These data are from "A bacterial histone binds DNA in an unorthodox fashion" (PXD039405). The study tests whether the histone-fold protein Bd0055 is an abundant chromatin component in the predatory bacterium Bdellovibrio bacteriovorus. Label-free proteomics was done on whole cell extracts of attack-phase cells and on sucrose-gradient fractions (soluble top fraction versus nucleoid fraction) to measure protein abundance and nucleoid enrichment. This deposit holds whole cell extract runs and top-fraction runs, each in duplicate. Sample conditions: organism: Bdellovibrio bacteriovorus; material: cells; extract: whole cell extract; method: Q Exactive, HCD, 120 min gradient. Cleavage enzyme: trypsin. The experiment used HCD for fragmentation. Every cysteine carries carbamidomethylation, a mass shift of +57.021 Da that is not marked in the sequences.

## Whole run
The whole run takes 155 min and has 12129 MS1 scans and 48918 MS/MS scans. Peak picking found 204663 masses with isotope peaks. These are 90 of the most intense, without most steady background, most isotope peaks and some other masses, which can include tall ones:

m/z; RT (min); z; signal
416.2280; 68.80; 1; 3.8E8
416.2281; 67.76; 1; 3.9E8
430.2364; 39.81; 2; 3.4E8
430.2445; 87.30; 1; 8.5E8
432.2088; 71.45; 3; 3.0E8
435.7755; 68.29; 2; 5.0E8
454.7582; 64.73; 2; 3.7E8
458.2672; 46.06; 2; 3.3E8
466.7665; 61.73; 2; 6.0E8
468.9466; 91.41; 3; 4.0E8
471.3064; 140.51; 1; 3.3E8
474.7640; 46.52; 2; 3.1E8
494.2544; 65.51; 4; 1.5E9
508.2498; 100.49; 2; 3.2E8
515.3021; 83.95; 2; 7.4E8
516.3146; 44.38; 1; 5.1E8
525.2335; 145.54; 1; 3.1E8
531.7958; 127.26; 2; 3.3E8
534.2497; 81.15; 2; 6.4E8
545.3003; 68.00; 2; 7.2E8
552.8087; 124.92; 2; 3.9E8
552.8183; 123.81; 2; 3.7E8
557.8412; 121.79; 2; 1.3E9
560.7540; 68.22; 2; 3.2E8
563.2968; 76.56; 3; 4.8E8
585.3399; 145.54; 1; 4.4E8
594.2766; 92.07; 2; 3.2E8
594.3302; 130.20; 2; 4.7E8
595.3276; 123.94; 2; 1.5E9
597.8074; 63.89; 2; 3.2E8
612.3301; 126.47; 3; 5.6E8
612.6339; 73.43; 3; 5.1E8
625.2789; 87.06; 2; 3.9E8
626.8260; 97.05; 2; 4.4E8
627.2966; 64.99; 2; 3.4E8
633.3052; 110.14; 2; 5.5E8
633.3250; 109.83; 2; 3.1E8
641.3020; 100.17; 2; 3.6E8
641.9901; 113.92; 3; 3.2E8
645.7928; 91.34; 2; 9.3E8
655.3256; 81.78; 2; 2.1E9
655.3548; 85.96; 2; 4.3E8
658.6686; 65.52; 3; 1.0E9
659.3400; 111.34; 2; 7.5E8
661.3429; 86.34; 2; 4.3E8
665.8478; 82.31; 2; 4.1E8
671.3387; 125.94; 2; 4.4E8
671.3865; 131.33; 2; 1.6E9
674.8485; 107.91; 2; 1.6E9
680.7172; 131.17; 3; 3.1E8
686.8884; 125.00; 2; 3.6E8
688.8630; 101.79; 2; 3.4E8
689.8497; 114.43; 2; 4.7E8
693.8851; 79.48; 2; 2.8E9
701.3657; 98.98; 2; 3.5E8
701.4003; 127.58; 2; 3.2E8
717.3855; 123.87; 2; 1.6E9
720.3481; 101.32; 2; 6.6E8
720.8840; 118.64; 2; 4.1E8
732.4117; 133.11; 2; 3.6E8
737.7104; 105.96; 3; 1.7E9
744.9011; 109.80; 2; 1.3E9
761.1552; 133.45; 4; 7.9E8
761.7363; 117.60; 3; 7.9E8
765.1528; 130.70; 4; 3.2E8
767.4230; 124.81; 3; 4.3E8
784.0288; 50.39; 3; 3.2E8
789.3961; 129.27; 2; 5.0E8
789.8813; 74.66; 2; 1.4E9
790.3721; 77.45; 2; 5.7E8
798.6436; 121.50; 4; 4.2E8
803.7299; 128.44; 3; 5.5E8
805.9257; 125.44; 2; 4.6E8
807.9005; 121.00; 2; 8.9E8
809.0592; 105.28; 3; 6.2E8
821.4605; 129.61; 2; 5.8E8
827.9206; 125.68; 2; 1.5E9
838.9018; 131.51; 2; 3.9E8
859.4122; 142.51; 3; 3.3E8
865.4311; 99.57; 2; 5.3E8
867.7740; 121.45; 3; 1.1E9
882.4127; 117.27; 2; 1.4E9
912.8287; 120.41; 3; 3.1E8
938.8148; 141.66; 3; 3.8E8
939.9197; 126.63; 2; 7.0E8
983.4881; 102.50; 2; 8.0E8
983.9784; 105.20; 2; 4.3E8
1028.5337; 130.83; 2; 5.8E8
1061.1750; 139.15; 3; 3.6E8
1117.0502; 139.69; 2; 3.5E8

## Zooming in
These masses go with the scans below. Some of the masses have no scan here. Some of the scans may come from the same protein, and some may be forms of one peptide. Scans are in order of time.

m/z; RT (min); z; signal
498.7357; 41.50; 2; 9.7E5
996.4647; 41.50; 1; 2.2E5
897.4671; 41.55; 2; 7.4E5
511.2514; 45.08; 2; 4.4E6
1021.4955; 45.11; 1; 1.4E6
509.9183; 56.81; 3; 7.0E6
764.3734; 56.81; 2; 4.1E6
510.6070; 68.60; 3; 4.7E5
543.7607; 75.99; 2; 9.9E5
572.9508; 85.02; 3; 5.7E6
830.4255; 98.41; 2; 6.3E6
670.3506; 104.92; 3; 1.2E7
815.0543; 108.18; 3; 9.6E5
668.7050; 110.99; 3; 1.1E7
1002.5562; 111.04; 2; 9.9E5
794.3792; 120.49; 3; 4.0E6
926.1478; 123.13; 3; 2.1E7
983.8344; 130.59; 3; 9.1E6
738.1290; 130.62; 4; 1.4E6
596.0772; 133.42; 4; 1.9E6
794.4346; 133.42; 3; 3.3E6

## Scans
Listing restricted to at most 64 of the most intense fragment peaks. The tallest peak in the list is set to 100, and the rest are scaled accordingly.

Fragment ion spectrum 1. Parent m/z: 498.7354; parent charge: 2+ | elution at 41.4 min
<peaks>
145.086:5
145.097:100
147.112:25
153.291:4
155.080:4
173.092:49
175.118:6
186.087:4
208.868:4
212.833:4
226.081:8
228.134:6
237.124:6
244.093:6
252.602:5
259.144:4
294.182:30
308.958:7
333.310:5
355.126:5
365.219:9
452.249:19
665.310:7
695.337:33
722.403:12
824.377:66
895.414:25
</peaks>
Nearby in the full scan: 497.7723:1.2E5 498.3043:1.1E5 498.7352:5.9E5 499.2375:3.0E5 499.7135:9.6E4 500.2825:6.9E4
What it could be:
1. TAENESAFK, very strong, 99%
What each peak is:
mz,ion
147.112,y1 +K
294.182,y2 +F
365.219,y3 +A
452.249,y4 +S
695.337,y6 +NE
824.377,y7 +E
895.414,y8 +A
173.092,b2 +TA
155.080,b2-H2O
145.097,a2
226.081,internal EN-H2O
244.093,internal EN

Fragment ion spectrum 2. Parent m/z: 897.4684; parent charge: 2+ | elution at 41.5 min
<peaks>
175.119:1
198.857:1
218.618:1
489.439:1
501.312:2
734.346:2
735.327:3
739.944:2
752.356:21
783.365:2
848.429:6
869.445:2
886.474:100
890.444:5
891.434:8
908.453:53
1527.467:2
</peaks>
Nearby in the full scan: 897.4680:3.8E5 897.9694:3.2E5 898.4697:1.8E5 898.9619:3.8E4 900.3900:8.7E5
What it could be: no peptide assigned

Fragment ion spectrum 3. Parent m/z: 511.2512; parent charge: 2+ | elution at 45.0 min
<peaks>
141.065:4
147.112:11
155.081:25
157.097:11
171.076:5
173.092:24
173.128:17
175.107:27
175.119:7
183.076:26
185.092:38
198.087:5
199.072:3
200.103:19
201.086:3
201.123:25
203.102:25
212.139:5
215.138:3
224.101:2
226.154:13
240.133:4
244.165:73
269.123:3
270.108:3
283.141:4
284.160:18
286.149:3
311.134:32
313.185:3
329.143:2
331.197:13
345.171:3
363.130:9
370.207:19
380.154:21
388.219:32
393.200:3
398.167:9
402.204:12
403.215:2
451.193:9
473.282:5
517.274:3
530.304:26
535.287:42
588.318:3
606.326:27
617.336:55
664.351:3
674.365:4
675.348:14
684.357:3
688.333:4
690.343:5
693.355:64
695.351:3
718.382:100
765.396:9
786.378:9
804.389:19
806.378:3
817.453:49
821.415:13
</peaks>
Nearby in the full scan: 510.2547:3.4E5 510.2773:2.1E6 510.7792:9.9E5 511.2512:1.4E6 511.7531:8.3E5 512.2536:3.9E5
What it could be:
1. EAQSAFGSPK, very strong, 99%
What each peak is:
mz,ion
147.112,y1 +K
244.165,y2 +P
331.197,y3 +S
388.219,y4 +G
535.287,y5 +F
606.326,y6 +A
693.355,y7 +S
821.415,y8 +Q
201.086,b2 +EA
329.143,b3 +Q
226.154,y2-H2O
313.185,y3-H2O
370.207,y4-H2O
517.274,y5-H2O
588.318,y6-H2O
675.348,y7-H2O
804.389,y8-NH3
402.204,y8-H2O++
183.076,b2-H2O
311.134,b3-H2O
398.167,b4-H2O
173.092,a2
157.097,internal SP-CO
185.092,internal SP
200.103,internal AQ

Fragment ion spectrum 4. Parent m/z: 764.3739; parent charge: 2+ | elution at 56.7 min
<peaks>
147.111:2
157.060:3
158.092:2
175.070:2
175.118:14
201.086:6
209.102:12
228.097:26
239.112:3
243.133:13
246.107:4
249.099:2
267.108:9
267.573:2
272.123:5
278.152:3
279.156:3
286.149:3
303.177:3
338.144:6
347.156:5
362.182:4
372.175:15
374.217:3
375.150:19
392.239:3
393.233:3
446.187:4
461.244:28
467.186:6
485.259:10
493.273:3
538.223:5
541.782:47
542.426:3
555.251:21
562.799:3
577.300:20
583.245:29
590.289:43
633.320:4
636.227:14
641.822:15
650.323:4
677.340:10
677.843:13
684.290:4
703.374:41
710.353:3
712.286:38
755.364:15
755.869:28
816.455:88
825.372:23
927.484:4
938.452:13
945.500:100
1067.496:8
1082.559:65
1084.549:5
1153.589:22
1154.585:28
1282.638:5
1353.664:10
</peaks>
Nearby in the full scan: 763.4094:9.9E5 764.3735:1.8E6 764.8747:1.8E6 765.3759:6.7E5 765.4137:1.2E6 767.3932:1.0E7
What it could be:
1. SSAEAHELIESAQR, very strong, 99%
What each peak is:
mz,ion
175.118,y1 +R
303.177,y2 +Q
374.217,y3 +A
461.244,y4 +S
590.289,y5 +E
703.374,y6 +I
816.455,y7 +L
945.500,y8 +E
1082.559,y9 +H
541.782,y9++
1153.589,y10 +A
577.300,y10++
1282.638,y11 +E
641.822,y11++
1353.664,y12 +A
677.340,y12++
175.070,b2 +SS
246.107,b3 +A
375.150,b4 +E
446.187,b5 +A
583.245,b6 +H
712.286,b7 +E
825.372,b8 +L
938.452,b9 +I
1067.496,b10 +E
158.092,y1-NH3
286.149,y2-NH3
927.484,y8-H2O
157.060,b2-H2O
228.097,b3-H2O
347.156,a4
555.251,a6
684.290,a7
755.364,p-H2O++
201.086,internal AE
209.102,internal AH
239.112,internal HE-CO
243.133,internal EL
249.099,internal HE-H2O
267.108,internal HE
272.123,internal AEA
338.144,internal EAH
467.186,internal EAHE
485.259,internal ELIE
493.273,internal HELI
677.843,y12++ iso1
1154.585,y10 iso1

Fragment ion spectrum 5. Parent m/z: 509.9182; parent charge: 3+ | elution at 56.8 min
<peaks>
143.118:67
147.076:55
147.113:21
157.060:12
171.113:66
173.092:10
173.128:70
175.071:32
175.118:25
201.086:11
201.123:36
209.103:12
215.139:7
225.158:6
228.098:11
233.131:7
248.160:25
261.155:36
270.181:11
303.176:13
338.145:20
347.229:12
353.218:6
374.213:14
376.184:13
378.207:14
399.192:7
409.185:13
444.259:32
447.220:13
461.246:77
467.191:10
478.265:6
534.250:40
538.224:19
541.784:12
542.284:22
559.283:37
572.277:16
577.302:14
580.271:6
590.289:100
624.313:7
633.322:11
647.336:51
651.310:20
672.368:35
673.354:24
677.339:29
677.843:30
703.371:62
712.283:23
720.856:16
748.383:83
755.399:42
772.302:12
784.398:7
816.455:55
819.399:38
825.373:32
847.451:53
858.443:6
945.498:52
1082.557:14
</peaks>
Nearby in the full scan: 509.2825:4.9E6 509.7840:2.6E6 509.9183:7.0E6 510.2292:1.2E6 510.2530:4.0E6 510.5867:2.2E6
Same neutral mass as scan 4, at another charge and at about the same time. The peaks in common include that scan's y5, y6, y7, y8, y9, y9++, y10++ and y12++.
What it could be:
1. SSAEAHELIESAQR, very strong, 99%
What each peak is:
mz,ion
175.118,y1 +R
303.176,y2 +Q
374.213,y3 +A
461.246,y4 +S
590.289,y5 +E
703.371,y6 +I
816.455,y7 +L
945.498,y8 +E
1082.557,y9 +H
541.784,y9++
577.302,y10++ +A
677.339,y12++ +AE
720.856,y13++ +S
175.071,b2 +SS
712.283,b7
825.373,b8 +L
534.250,b10++ +IE
572.277,y5-H2O
157.060,b2-H2O
228.098,b3-H2O
147.076,a2
173.092,internal AE-CO
201.086,internal AE
209.103,internal AH
338.145,internal EAH
409.185,internal AEAH
467.191,internal EAHE
677.843,y12++ iso1

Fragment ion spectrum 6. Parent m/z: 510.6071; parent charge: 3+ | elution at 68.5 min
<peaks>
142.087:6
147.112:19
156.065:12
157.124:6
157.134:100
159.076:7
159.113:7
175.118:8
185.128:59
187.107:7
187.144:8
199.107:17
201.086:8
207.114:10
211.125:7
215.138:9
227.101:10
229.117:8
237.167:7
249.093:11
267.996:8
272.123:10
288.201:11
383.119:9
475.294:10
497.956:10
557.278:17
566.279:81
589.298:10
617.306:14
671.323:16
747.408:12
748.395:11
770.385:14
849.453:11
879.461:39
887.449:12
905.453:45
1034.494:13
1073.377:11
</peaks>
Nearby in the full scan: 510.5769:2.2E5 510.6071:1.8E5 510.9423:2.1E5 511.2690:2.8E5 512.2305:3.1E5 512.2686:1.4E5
What it could be: not identified

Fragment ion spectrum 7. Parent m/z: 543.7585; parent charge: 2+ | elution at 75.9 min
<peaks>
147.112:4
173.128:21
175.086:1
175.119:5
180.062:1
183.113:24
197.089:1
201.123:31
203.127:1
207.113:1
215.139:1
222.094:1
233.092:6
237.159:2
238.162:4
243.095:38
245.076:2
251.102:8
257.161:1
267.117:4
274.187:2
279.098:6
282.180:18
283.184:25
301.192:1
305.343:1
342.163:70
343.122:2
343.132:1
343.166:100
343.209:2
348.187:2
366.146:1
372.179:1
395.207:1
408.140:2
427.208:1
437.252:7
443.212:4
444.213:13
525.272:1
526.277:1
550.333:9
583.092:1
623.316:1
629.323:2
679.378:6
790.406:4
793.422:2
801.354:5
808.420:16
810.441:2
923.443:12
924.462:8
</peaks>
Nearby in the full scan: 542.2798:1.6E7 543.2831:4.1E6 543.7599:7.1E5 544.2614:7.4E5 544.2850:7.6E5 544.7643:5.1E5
What it could be:
1. YDEELYVR, very strong, 99%
What each peak is:
mz,ion
175.119,y1 +R
274.187,y2 +V
437.252,y3 +Y
550.333,y4 +L
679.378,y5 +E
808.420,y6 +E
923.443,y7 +D
279.098,b2 +YD
408.140,b3 +E
257.161,y2-NH3
790.406,y6-H2O
251.102,a2

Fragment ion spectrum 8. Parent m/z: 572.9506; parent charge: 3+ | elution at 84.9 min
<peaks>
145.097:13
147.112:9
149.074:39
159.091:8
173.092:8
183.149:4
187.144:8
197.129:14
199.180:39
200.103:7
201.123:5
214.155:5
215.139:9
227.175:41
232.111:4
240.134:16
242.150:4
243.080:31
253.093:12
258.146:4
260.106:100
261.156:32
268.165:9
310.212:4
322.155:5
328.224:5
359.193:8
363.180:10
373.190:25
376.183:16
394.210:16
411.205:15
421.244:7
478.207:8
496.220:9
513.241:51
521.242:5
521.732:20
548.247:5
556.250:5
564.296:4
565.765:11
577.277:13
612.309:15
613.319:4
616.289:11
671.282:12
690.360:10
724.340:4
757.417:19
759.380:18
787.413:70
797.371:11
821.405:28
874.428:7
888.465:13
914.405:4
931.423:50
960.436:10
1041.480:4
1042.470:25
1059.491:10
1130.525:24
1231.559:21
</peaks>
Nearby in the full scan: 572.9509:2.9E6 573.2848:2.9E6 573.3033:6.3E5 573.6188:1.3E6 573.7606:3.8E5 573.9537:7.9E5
What it could be:
1. MQILTAQGDFVHDNK, very strong, 99%
What each peak is:
mz,ion
147.112,y1 +K
261.156,y2 +N
376.183,y3 +D
513.241,y4 +H
612.309,y5 +V
759.380,y6 +F
931.423,y8 +GD
1059.491,y9 +Q
1130.525,y10 +A
565.765,y10++
1231.559,y11 +T
616.289,y11++
260.106,b2 +MQ
373.190,b3 +I
496.220,y4-NH3
914.405,y8-NH3
1041.480,y9-H2O
1042.470,y9-NH3
521.242,y9-H2O++
521.732,y9-NH3++
243.080,b2-NH3
232.111,a2
145.097,internal TA-CO
173.092,internal TA
187.144,internal LT-CO
197.129,internal LT-H2O
199.180,internal IL-CO
200.103,internal AQ
214.155,internal QI-CO
215.139,internal LT
227.175,internal IL
242.150,internal QI
253.093,internal HD
310.212,internal ILT-H2O
328.224,internal ILT
Probable co-eluting peptide: GTVTPIVDMGR/2 at m/z 573.30, with b3 258.146, b4 359.193, y3 363.180, y4 478.207, y5 577.277, y6 690.360, y7 787.413, y8 888.465

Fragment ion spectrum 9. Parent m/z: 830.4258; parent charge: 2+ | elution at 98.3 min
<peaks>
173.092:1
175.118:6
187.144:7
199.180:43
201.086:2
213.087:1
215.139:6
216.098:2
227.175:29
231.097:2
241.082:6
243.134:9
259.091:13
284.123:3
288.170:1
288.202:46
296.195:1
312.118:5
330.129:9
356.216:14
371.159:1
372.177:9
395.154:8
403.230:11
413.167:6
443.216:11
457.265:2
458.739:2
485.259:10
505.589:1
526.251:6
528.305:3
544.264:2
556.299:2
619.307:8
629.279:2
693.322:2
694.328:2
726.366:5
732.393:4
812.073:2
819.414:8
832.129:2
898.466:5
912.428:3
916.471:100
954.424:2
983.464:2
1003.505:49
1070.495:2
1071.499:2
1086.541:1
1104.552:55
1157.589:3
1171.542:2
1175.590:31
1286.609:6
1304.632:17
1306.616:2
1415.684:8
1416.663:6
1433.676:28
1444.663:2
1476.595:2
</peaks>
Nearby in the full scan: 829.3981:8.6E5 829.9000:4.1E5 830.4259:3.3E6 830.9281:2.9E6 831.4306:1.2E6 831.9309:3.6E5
What it could be:
1. IIEEATSPSLTDDLR, very strong, 99%
What each peak is:
mz,ion
175.118,y1 +R
288.202,y2 +L
403.230,y3 +D
619.307,y5 +TD
732.393,y6 +L
819.414,y7 +S
916.471,y8 +P
458.739,y8++
1003.505,y9 +S
1104.552,y10 +T
1175.590,y11 +A
1304.632,y12 +E
1433.676,y13 +E
227.175,b2 +II
356.216,b3 +E
485.259,b4 +E
556.299,b5 +A
898.466,y8-H2O
1086.541,y10-H2O
544.264,y10-NH3++
1157.589,y11-H2O
1286.609,y12-H2O
726.366,b7-H2O
199.180,a2
457.265,a4
528.305,a5
173.092,internal AT
187.144,internal LT-CO
201.086,internal EA
215.139,internal LT
231.097,internal EE-CO
241.082,internal EE-H2O
243.134,internal IE
259.091,internal EE
312.118,internal EEA-H2O
330.129,internal EEA
372.177,internal IEE
443.216,internal IEEA
629.279,internal PSLTDD

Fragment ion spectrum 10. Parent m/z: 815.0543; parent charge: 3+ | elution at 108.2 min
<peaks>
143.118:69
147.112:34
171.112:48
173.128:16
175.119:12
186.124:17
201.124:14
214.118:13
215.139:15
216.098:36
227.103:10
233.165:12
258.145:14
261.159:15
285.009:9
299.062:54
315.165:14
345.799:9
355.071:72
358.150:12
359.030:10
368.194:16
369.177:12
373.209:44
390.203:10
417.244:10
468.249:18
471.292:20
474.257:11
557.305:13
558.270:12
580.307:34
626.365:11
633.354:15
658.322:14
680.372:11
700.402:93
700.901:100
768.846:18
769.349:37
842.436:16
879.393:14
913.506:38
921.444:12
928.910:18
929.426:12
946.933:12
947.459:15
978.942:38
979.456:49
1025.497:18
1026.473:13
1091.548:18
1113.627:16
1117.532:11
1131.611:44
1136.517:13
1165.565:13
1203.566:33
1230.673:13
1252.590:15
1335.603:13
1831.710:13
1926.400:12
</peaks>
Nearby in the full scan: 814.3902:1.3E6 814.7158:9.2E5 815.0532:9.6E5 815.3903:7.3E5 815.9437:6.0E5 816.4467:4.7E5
What it could be: no confident match

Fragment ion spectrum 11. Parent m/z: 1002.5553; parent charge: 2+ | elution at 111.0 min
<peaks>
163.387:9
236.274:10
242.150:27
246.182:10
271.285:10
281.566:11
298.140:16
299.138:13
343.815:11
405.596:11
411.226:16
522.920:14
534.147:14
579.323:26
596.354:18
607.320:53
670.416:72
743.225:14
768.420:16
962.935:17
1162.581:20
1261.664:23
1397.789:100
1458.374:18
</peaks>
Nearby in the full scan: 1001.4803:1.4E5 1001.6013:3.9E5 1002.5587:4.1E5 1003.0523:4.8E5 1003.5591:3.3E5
What it could be:
1. LQVEHPVTEEVLGVDLVK, strong, 90%
What each peak is:
mz,ion
246.182,y2 +VK
1397.789,y13
242.150,b2 +LQ
607.320,b5 +VEH
1162.581,b10
1261.664,b11 +V
579.323,a5

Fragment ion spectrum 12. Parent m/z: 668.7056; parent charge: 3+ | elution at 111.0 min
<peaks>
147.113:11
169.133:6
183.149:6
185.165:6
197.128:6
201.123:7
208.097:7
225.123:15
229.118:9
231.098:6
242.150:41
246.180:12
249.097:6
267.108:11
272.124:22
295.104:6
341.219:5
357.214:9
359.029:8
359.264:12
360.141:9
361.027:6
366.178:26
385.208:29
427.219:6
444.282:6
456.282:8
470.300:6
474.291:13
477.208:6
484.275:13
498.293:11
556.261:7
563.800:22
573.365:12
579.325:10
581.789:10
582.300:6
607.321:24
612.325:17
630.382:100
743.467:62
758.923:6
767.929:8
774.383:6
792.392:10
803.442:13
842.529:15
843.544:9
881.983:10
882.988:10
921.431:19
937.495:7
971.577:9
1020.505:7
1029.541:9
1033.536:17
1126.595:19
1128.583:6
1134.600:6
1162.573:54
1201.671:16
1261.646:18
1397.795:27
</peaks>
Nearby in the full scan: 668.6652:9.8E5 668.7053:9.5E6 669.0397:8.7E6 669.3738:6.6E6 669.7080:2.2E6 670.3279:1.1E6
Same neutral mass as scan 11, at another charge and at about the same time. The peaks in common include that scan's b2, b5, b10, b11, y2 and y13.
What it could be:
1. LQVEHPVTEEVLGVDLVK, very strong, 99%
What each peak is:
mz,ion
147.113,y1 +K
246.180,y2 +V
359.264,y3 +L
474.291,y4 +D
573.365,y5 +V
630.382,y6 +G
743.467,y7 +L
842.529,y8 +V
971.577,y9 +E
1201.671,y11 +TE
1397.795,y13 +PV
767.929,y14++ +H
881.983,y16++ +VE
242.150,b2 +LQ
341.219,b3 +V
607.321,b5 +EH
803.442,b7 +PV
1033.536,b9 +TE
1162.573,b10 +E
581.789,b10++
1261.646,b11 +V
456.282,y4-H2O
758.923,y14-H2O++
937.495,y17-NH3++
225.123,b2-NH3
579.325,a5
169.133,internal PV-CO
197.128,internal PV
201.123,internal VT
229.118,internal VE
231.098,internal TE
249.097,internal EH-H2O
267.108,internal EH
272.124,internal GVD
360.141,internal TEE
366.178,internal VEH
385.208,internal LGVD
427.219,internal PVTE
556.261,internal PVTEE

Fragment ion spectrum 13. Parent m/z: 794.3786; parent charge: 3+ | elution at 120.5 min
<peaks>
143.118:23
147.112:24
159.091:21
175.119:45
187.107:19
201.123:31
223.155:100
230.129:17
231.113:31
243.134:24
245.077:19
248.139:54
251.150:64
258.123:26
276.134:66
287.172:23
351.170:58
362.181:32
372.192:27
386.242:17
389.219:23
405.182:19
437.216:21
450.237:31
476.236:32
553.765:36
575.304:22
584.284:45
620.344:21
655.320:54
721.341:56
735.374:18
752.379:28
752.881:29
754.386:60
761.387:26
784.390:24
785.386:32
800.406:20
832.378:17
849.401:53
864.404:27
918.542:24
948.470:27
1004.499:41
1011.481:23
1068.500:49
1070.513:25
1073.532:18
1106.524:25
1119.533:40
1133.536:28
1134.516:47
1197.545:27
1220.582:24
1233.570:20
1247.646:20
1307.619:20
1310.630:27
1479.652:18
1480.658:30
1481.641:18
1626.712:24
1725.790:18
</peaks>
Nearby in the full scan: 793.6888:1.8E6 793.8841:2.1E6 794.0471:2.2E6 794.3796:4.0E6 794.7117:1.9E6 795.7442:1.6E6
What it could be:
1. HIEFQVFGDSTGNVQHFFDR at M+1, very strong, 99%
What each peak is:
mz,ion
175.119,y1 +R
437.216,y3 +FD
584.284,y4 +F
721.341,y5 +H
849.401,y6 +Q
948.470,y7 +V
1119.533,y9 +GN
1220.582,y10 +T
1307.619,y11 +S
1479.652,y13 +GD
1725.790,y15 +VF
251.150,b2 +HI
655.320,b5 +EFQ
754.386,b6 +V
832.378,y6-NH3
362.181,b3-H2O
223.155,a2
1480.658,y13 iso1

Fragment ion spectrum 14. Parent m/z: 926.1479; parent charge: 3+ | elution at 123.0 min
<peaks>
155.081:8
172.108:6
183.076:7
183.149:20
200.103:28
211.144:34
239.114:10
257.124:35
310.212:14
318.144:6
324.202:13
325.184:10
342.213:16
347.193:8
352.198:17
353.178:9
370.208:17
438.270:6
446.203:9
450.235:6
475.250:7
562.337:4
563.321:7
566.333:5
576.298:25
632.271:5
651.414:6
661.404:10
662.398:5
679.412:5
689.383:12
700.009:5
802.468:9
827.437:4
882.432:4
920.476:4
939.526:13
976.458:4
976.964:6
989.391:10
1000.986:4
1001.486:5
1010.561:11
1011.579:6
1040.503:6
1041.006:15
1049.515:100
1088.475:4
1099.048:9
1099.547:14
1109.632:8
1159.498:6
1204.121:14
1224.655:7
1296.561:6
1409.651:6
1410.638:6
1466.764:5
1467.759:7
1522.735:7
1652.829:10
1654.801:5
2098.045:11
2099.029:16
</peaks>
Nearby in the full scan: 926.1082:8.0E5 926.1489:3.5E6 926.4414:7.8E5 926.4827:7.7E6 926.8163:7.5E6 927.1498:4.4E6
What it could be:
1. QAGLPLVPGYQGENQDVAHLITQAEK, very strong, 99%
What each peak is:
mz,ion
347.193,y3 +AEK
475.250,y4 +Q
576.298,y5 +T
689.383,y6 +I
802.468,y7 +L
939.526,y8 +H
1010.561,y9 +A
1109.632,y10 +V
1224.655,y11 +D
1466.764,y13 +NQ
1652.829,y15 +GE
1000.986,y18++ +GYQ
1049.515,y19++ +P
1099.048,y20++ +V
1204.121,y22++ +PL
200.103,b2 +QA
257.124,b3 +G
370.208,b4 +L
679.412,b7 +PLV
882.432,y16-NH3++
1040.503,y19-H2O++
1041.006,y19-NH3++
183.076,b2-NH3
239.114,b3-H2O
352.198,b4-H2O
353.178,b4-NH3
450.235,b5-NH3
562.337,b6-H2O
563.321,b6-NH3
661.404,b7-H2O
172.108,a2
342.213,a4
651.414,a7
920.476,p-NH3+++
155.081,internal PG
183.149,internal LP-CO
211.144,internal LP
310.212,internal PLV
318.144,internal PGY
446.203,internal PGYQ
632.271,internal PGYQGE
1001.486,y18++ iso1
1099.547,y20++ iso1
1467.759,y13 iso1

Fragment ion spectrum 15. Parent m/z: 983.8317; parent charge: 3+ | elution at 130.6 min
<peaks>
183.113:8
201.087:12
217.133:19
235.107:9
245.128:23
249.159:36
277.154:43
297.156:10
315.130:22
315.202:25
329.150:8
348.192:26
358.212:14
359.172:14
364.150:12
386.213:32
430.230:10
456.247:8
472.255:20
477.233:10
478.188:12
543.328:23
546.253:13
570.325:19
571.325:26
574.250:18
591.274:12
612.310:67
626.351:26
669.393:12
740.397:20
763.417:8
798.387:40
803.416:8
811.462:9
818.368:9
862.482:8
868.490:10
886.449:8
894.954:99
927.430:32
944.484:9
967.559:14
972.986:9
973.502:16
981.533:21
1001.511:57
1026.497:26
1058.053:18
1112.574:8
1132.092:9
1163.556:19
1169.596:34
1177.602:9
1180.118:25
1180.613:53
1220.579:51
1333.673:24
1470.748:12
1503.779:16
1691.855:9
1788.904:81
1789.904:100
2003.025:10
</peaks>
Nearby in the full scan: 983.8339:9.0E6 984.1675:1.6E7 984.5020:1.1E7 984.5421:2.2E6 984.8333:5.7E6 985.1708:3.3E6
What it could be:
1. IYAENPFLGGVPSTGLLGHVEWPEGPGR, very strong, 99%
What each peak is:
mz,ion
386.213,y4
612.310,y6 +PE
798.387,y7 +W
927.430,y8 +E
1026.497,y9 +V
1163.556,y10 +H
1220.579,y11 +G
1333.673,y12 +L
1503.779,y14 +GL
1691.855,y16 +ST
1788.904,y17 +P
894.954,y17++
944.484,y18++ +V
1001.511,y20++ +GG
1058.053,y21++ +L
1180.118,y23++ +PF
277.154,b2 +IY
348.192,b3 +A
477.233,b4 +E
591.274,b5 +N
1169.596,b22++
886.449,y17-NH3++
574.250,b5-NH3
818.368,b7-NH3
249.159,a2
201.087,internal AE
217.133,internal PF-CO
235.107,internal YA
245.128,internal PF
315.130,internal AEN
358.212,internal PFL
359.172,internal NPF
364.150,internal YAE
456.247,internal PSTGL
472.255,internal NPFL
571.325,internal PFLGGV
1180.613,y23++ iso1
1789.904,y17 iso1

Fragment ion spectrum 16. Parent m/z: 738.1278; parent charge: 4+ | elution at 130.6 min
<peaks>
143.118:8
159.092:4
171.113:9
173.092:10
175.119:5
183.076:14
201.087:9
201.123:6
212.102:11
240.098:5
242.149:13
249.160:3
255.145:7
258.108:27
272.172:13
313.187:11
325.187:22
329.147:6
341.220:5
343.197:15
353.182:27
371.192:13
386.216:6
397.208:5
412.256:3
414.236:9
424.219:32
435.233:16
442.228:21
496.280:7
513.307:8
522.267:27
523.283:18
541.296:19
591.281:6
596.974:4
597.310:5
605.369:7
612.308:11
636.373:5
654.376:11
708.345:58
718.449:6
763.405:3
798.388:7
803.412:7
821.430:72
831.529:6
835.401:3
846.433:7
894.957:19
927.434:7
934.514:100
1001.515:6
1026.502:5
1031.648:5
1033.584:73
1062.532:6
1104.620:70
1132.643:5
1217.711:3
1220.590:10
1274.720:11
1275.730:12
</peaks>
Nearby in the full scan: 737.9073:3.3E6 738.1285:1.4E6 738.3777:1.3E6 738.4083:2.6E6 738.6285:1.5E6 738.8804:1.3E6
Same neutral mass as scan 15, in a different charge state and at about the same time. The peaks in common include scan 15's y4, y6, y7, y8, y9, y11, y17++ and y20++.
What it could be:
1. IYAENPFLGGVPSTGLLGHVEWPEGPGR, strong, 90%
What each peak is:
mz,ion
175.119,y1 +R
386.216,y4 +GPG
612.308,y6 +PE
798.388,y7 +W
927.434,y8 +E
1026.502,y9 +V
1220.590,y11 +GH
846.433,y16++
894.957,y17++ +P
596.974,y17+++
1001.515,y20++ +GGV
591.281,b5
835.401,b7 +PF
1062.532,b10 +LGG
249.160,a2
159.092,imm(W)
597.310,y17+++ iso1
Probable co-eluting peptide: EAGLAVIIWSYPR/2 at m/z 737.91, with b2 201.087, b3 258.108, y2 272.172, b4 371.192, y3 435.233, b5 442.228, y4 522.267, b6 541.296, y5 708.345, y6 821.430, y7 934.514, y8 1033.584, y9 1104.620, y10 1217.711

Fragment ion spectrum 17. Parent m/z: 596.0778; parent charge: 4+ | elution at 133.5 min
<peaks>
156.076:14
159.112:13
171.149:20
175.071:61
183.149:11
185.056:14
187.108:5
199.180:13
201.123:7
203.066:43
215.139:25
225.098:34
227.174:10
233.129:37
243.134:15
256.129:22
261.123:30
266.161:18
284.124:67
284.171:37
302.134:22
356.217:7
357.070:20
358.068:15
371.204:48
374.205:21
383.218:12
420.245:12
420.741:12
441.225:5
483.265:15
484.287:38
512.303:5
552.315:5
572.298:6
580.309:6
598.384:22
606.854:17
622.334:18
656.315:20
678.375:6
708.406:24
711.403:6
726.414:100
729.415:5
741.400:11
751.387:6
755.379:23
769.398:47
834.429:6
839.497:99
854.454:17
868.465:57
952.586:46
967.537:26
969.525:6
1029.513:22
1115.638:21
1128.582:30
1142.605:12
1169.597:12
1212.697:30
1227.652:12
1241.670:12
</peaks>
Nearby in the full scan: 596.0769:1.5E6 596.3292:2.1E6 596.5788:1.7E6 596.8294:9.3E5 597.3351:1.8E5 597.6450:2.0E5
What it could be:
1. DSVVFGVHTNIPYLIEILSHK, very strong, 99%
What each peak is:
mz,ion
284.171,y2 +HK
371.204,y3 +S
484.287,y4 +L
726.414,y6 +EI
839.497,y7 +I
952.586,y8 +L
1115.638,y9 +Y
1212.697,y10 +P
606.854,y10++
203.066,b2 +DS
302.134,b3 +V
1169.597,b11
266.161,y2-H2O
708.406,y6-H2O
185.056,b2-H2O
284.124,b3-H2O
175.071,a2
159.112,internal SV-CO
187.108,internal SV
199.180,internal LI-CO
201.123,internal LS
215.139,internal IE-CO
225.098,internal SH
227.174,internal LI
233.129,internal PY-CO
243.134,internal IE
261.123,internal PY
356.217,internal LIE
374.205,internal IPY
441.225,internal FGVH
729.415,internal PYLIEI

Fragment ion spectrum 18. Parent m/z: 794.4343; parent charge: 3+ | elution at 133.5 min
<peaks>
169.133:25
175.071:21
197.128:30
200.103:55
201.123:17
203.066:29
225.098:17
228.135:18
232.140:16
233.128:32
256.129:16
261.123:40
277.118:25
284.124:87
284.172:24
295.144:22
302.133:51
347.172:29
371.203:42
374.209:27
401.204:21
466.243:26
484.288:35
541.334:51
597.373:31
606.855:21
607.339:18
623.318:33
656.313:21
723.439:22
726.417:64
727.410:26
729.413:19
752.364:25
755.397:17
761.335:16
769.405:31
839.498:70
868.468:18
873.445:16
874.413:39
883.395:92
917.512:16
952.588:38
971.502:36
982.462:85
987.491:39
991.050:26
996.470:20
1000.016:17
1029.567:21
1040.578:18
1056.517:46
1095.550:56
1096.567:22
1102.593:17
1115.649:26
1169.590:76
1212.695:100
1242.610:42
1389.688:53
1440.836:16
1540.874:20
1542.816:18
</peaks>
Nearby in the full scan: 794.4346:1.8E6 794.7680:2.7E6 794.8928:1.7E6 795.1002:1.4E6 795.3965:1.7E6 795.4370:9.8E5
The same neutral mass as scan 17, in a different charge state and at about the same time. The peaks in common include scan 17's y3, y4, y6, y7, y8, y9, y10 and y10++.
What it could be:
1. DSVVFGVHTNIPYLIEILSHK, very strong, 99%
What each peak is:
mz,ion
284.172,y2 +HK
371.203,y3 +S
484.288,y4 +L
597.373,y5 +I
726.417,y6 +E
839.498,y7 +I
952.588,y8 +L
1115.649,y9 +Y
1212.695,y10 +P
606.855,y10++
1540.874,y13 +TNI
917.512,y16++ +GVH
991.050,y17++ +F
1040.578,y18++ +V
203.066,b2 +DS
302.133,b3 +V
401.204,b4 +V
1056.517,b10
1169.590,b11 +I
1542.816,b14 +PYL
284.124,b3-H2O
175.071,a2
201.123,internal LS
225.098,internal SH
228.135,internal NI
233.128,internal PY-CO
261.123,internal PY
374.209,internal IPY
466.243,internal HTNI
Probable co-eluting peptide: AQFFLVMEYVEGR/2 at m/z 794.90, with b2 200.103, y2 232.140, b3 347.172, y5 623.318, y7 883.395, y8 982.462, y9 1095.550, y11 1389.688

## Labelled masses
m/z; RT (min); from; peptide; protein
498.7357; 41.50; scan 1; TAENESAFK; Putative DNA alkylation repair enzyme (Q6MNB7)
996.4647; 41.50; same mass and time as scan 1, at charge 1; TAENESAFK; Putative DNA alkylation repair enzyme (Q6MNB7)
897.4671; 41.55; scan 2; not assigned; -
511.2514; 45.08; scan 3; EAQSAFGSPK; Pyruvate carboxylase (Q6MHG7)
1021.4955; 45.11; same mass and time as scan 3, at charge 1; EAQSAFGSPK; Pyruvate carboxylase (Q6MHG7)
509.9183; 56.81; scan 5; SSAEAHELIESAQR; Pyruvate carboxylase (Q6MHG7)
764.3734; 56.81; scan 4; SSAEAHELIESAQR; Pyruvate carboxylase (Q6MHG7)
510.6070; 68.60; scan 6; not assigned; -
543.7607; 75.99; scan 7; YDEELYVR; Putative DNA alkylation repair enzyme (Q6MNB7)
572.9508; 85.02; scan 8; MQILTAQGDFVHDNK; Pyruvate carboxylase (Q6MHG7)
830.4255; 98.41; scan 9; IIEEATSPSLTDDLR; Pyruvate carboxylase (Q6MHG7)
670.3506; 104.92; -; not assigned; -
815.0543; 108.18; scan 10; not assigned; -
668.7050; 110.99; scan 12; LQVEHPVTEEVLGVDLVK; Pyruvate carboxylase (Q6MHG7)
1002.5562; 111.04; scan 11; LQVEHPVTEEVLGVDLVK; Pyruvate carboxylase (Q6MHG7)
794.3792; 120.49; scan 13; HIEFQVFGDSTGNVQHFFDR at M+1; Pyruvate carboxylase (Q6MHG7)
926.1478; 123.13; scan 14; QAGLPLVPGYQGENQDVAHLITQAEK; Pyruvate carboxylase (Q6MHG7)
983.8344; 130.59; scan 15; IYAENPFLGGVPSTGLLGHVEWPEGPGR; Pyruvate carboxylase (Q6MHG7)
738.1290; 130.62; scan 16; IYAENPFLGGVPSTGLLGHVEWPEGPGR; Pyruvate carboxylase (Q6MHG7)
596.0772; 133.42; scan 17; DSVVFGVHTNIPYLIEILSHK; Pyruvate carboxylase (Q6MHG7)
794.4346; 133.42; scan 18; DSVVFGVHTNIPYLIEILSHK; Pyruvate carboxylase (Q6MHG7)

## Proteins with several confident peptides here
- Scans 1 and 7: 2 peptides of Putative DNA alkylation repair enzyme (Bd1342, Q6MNB7). These scans cover residues 6-14 and 196-203 of its 377 residues.
- Scans 3, 4, 5, 8, 9, 11, 12, 13, 14, 15, 16, 17 and 18: 9 peptides of Pyruvate carboxylase (Bd3578, Q6MHG7). These scans cover residues 127-152, 175-198, 210-229, 240-254, 294-326, 340-367 and 410-430 of its 492 residues.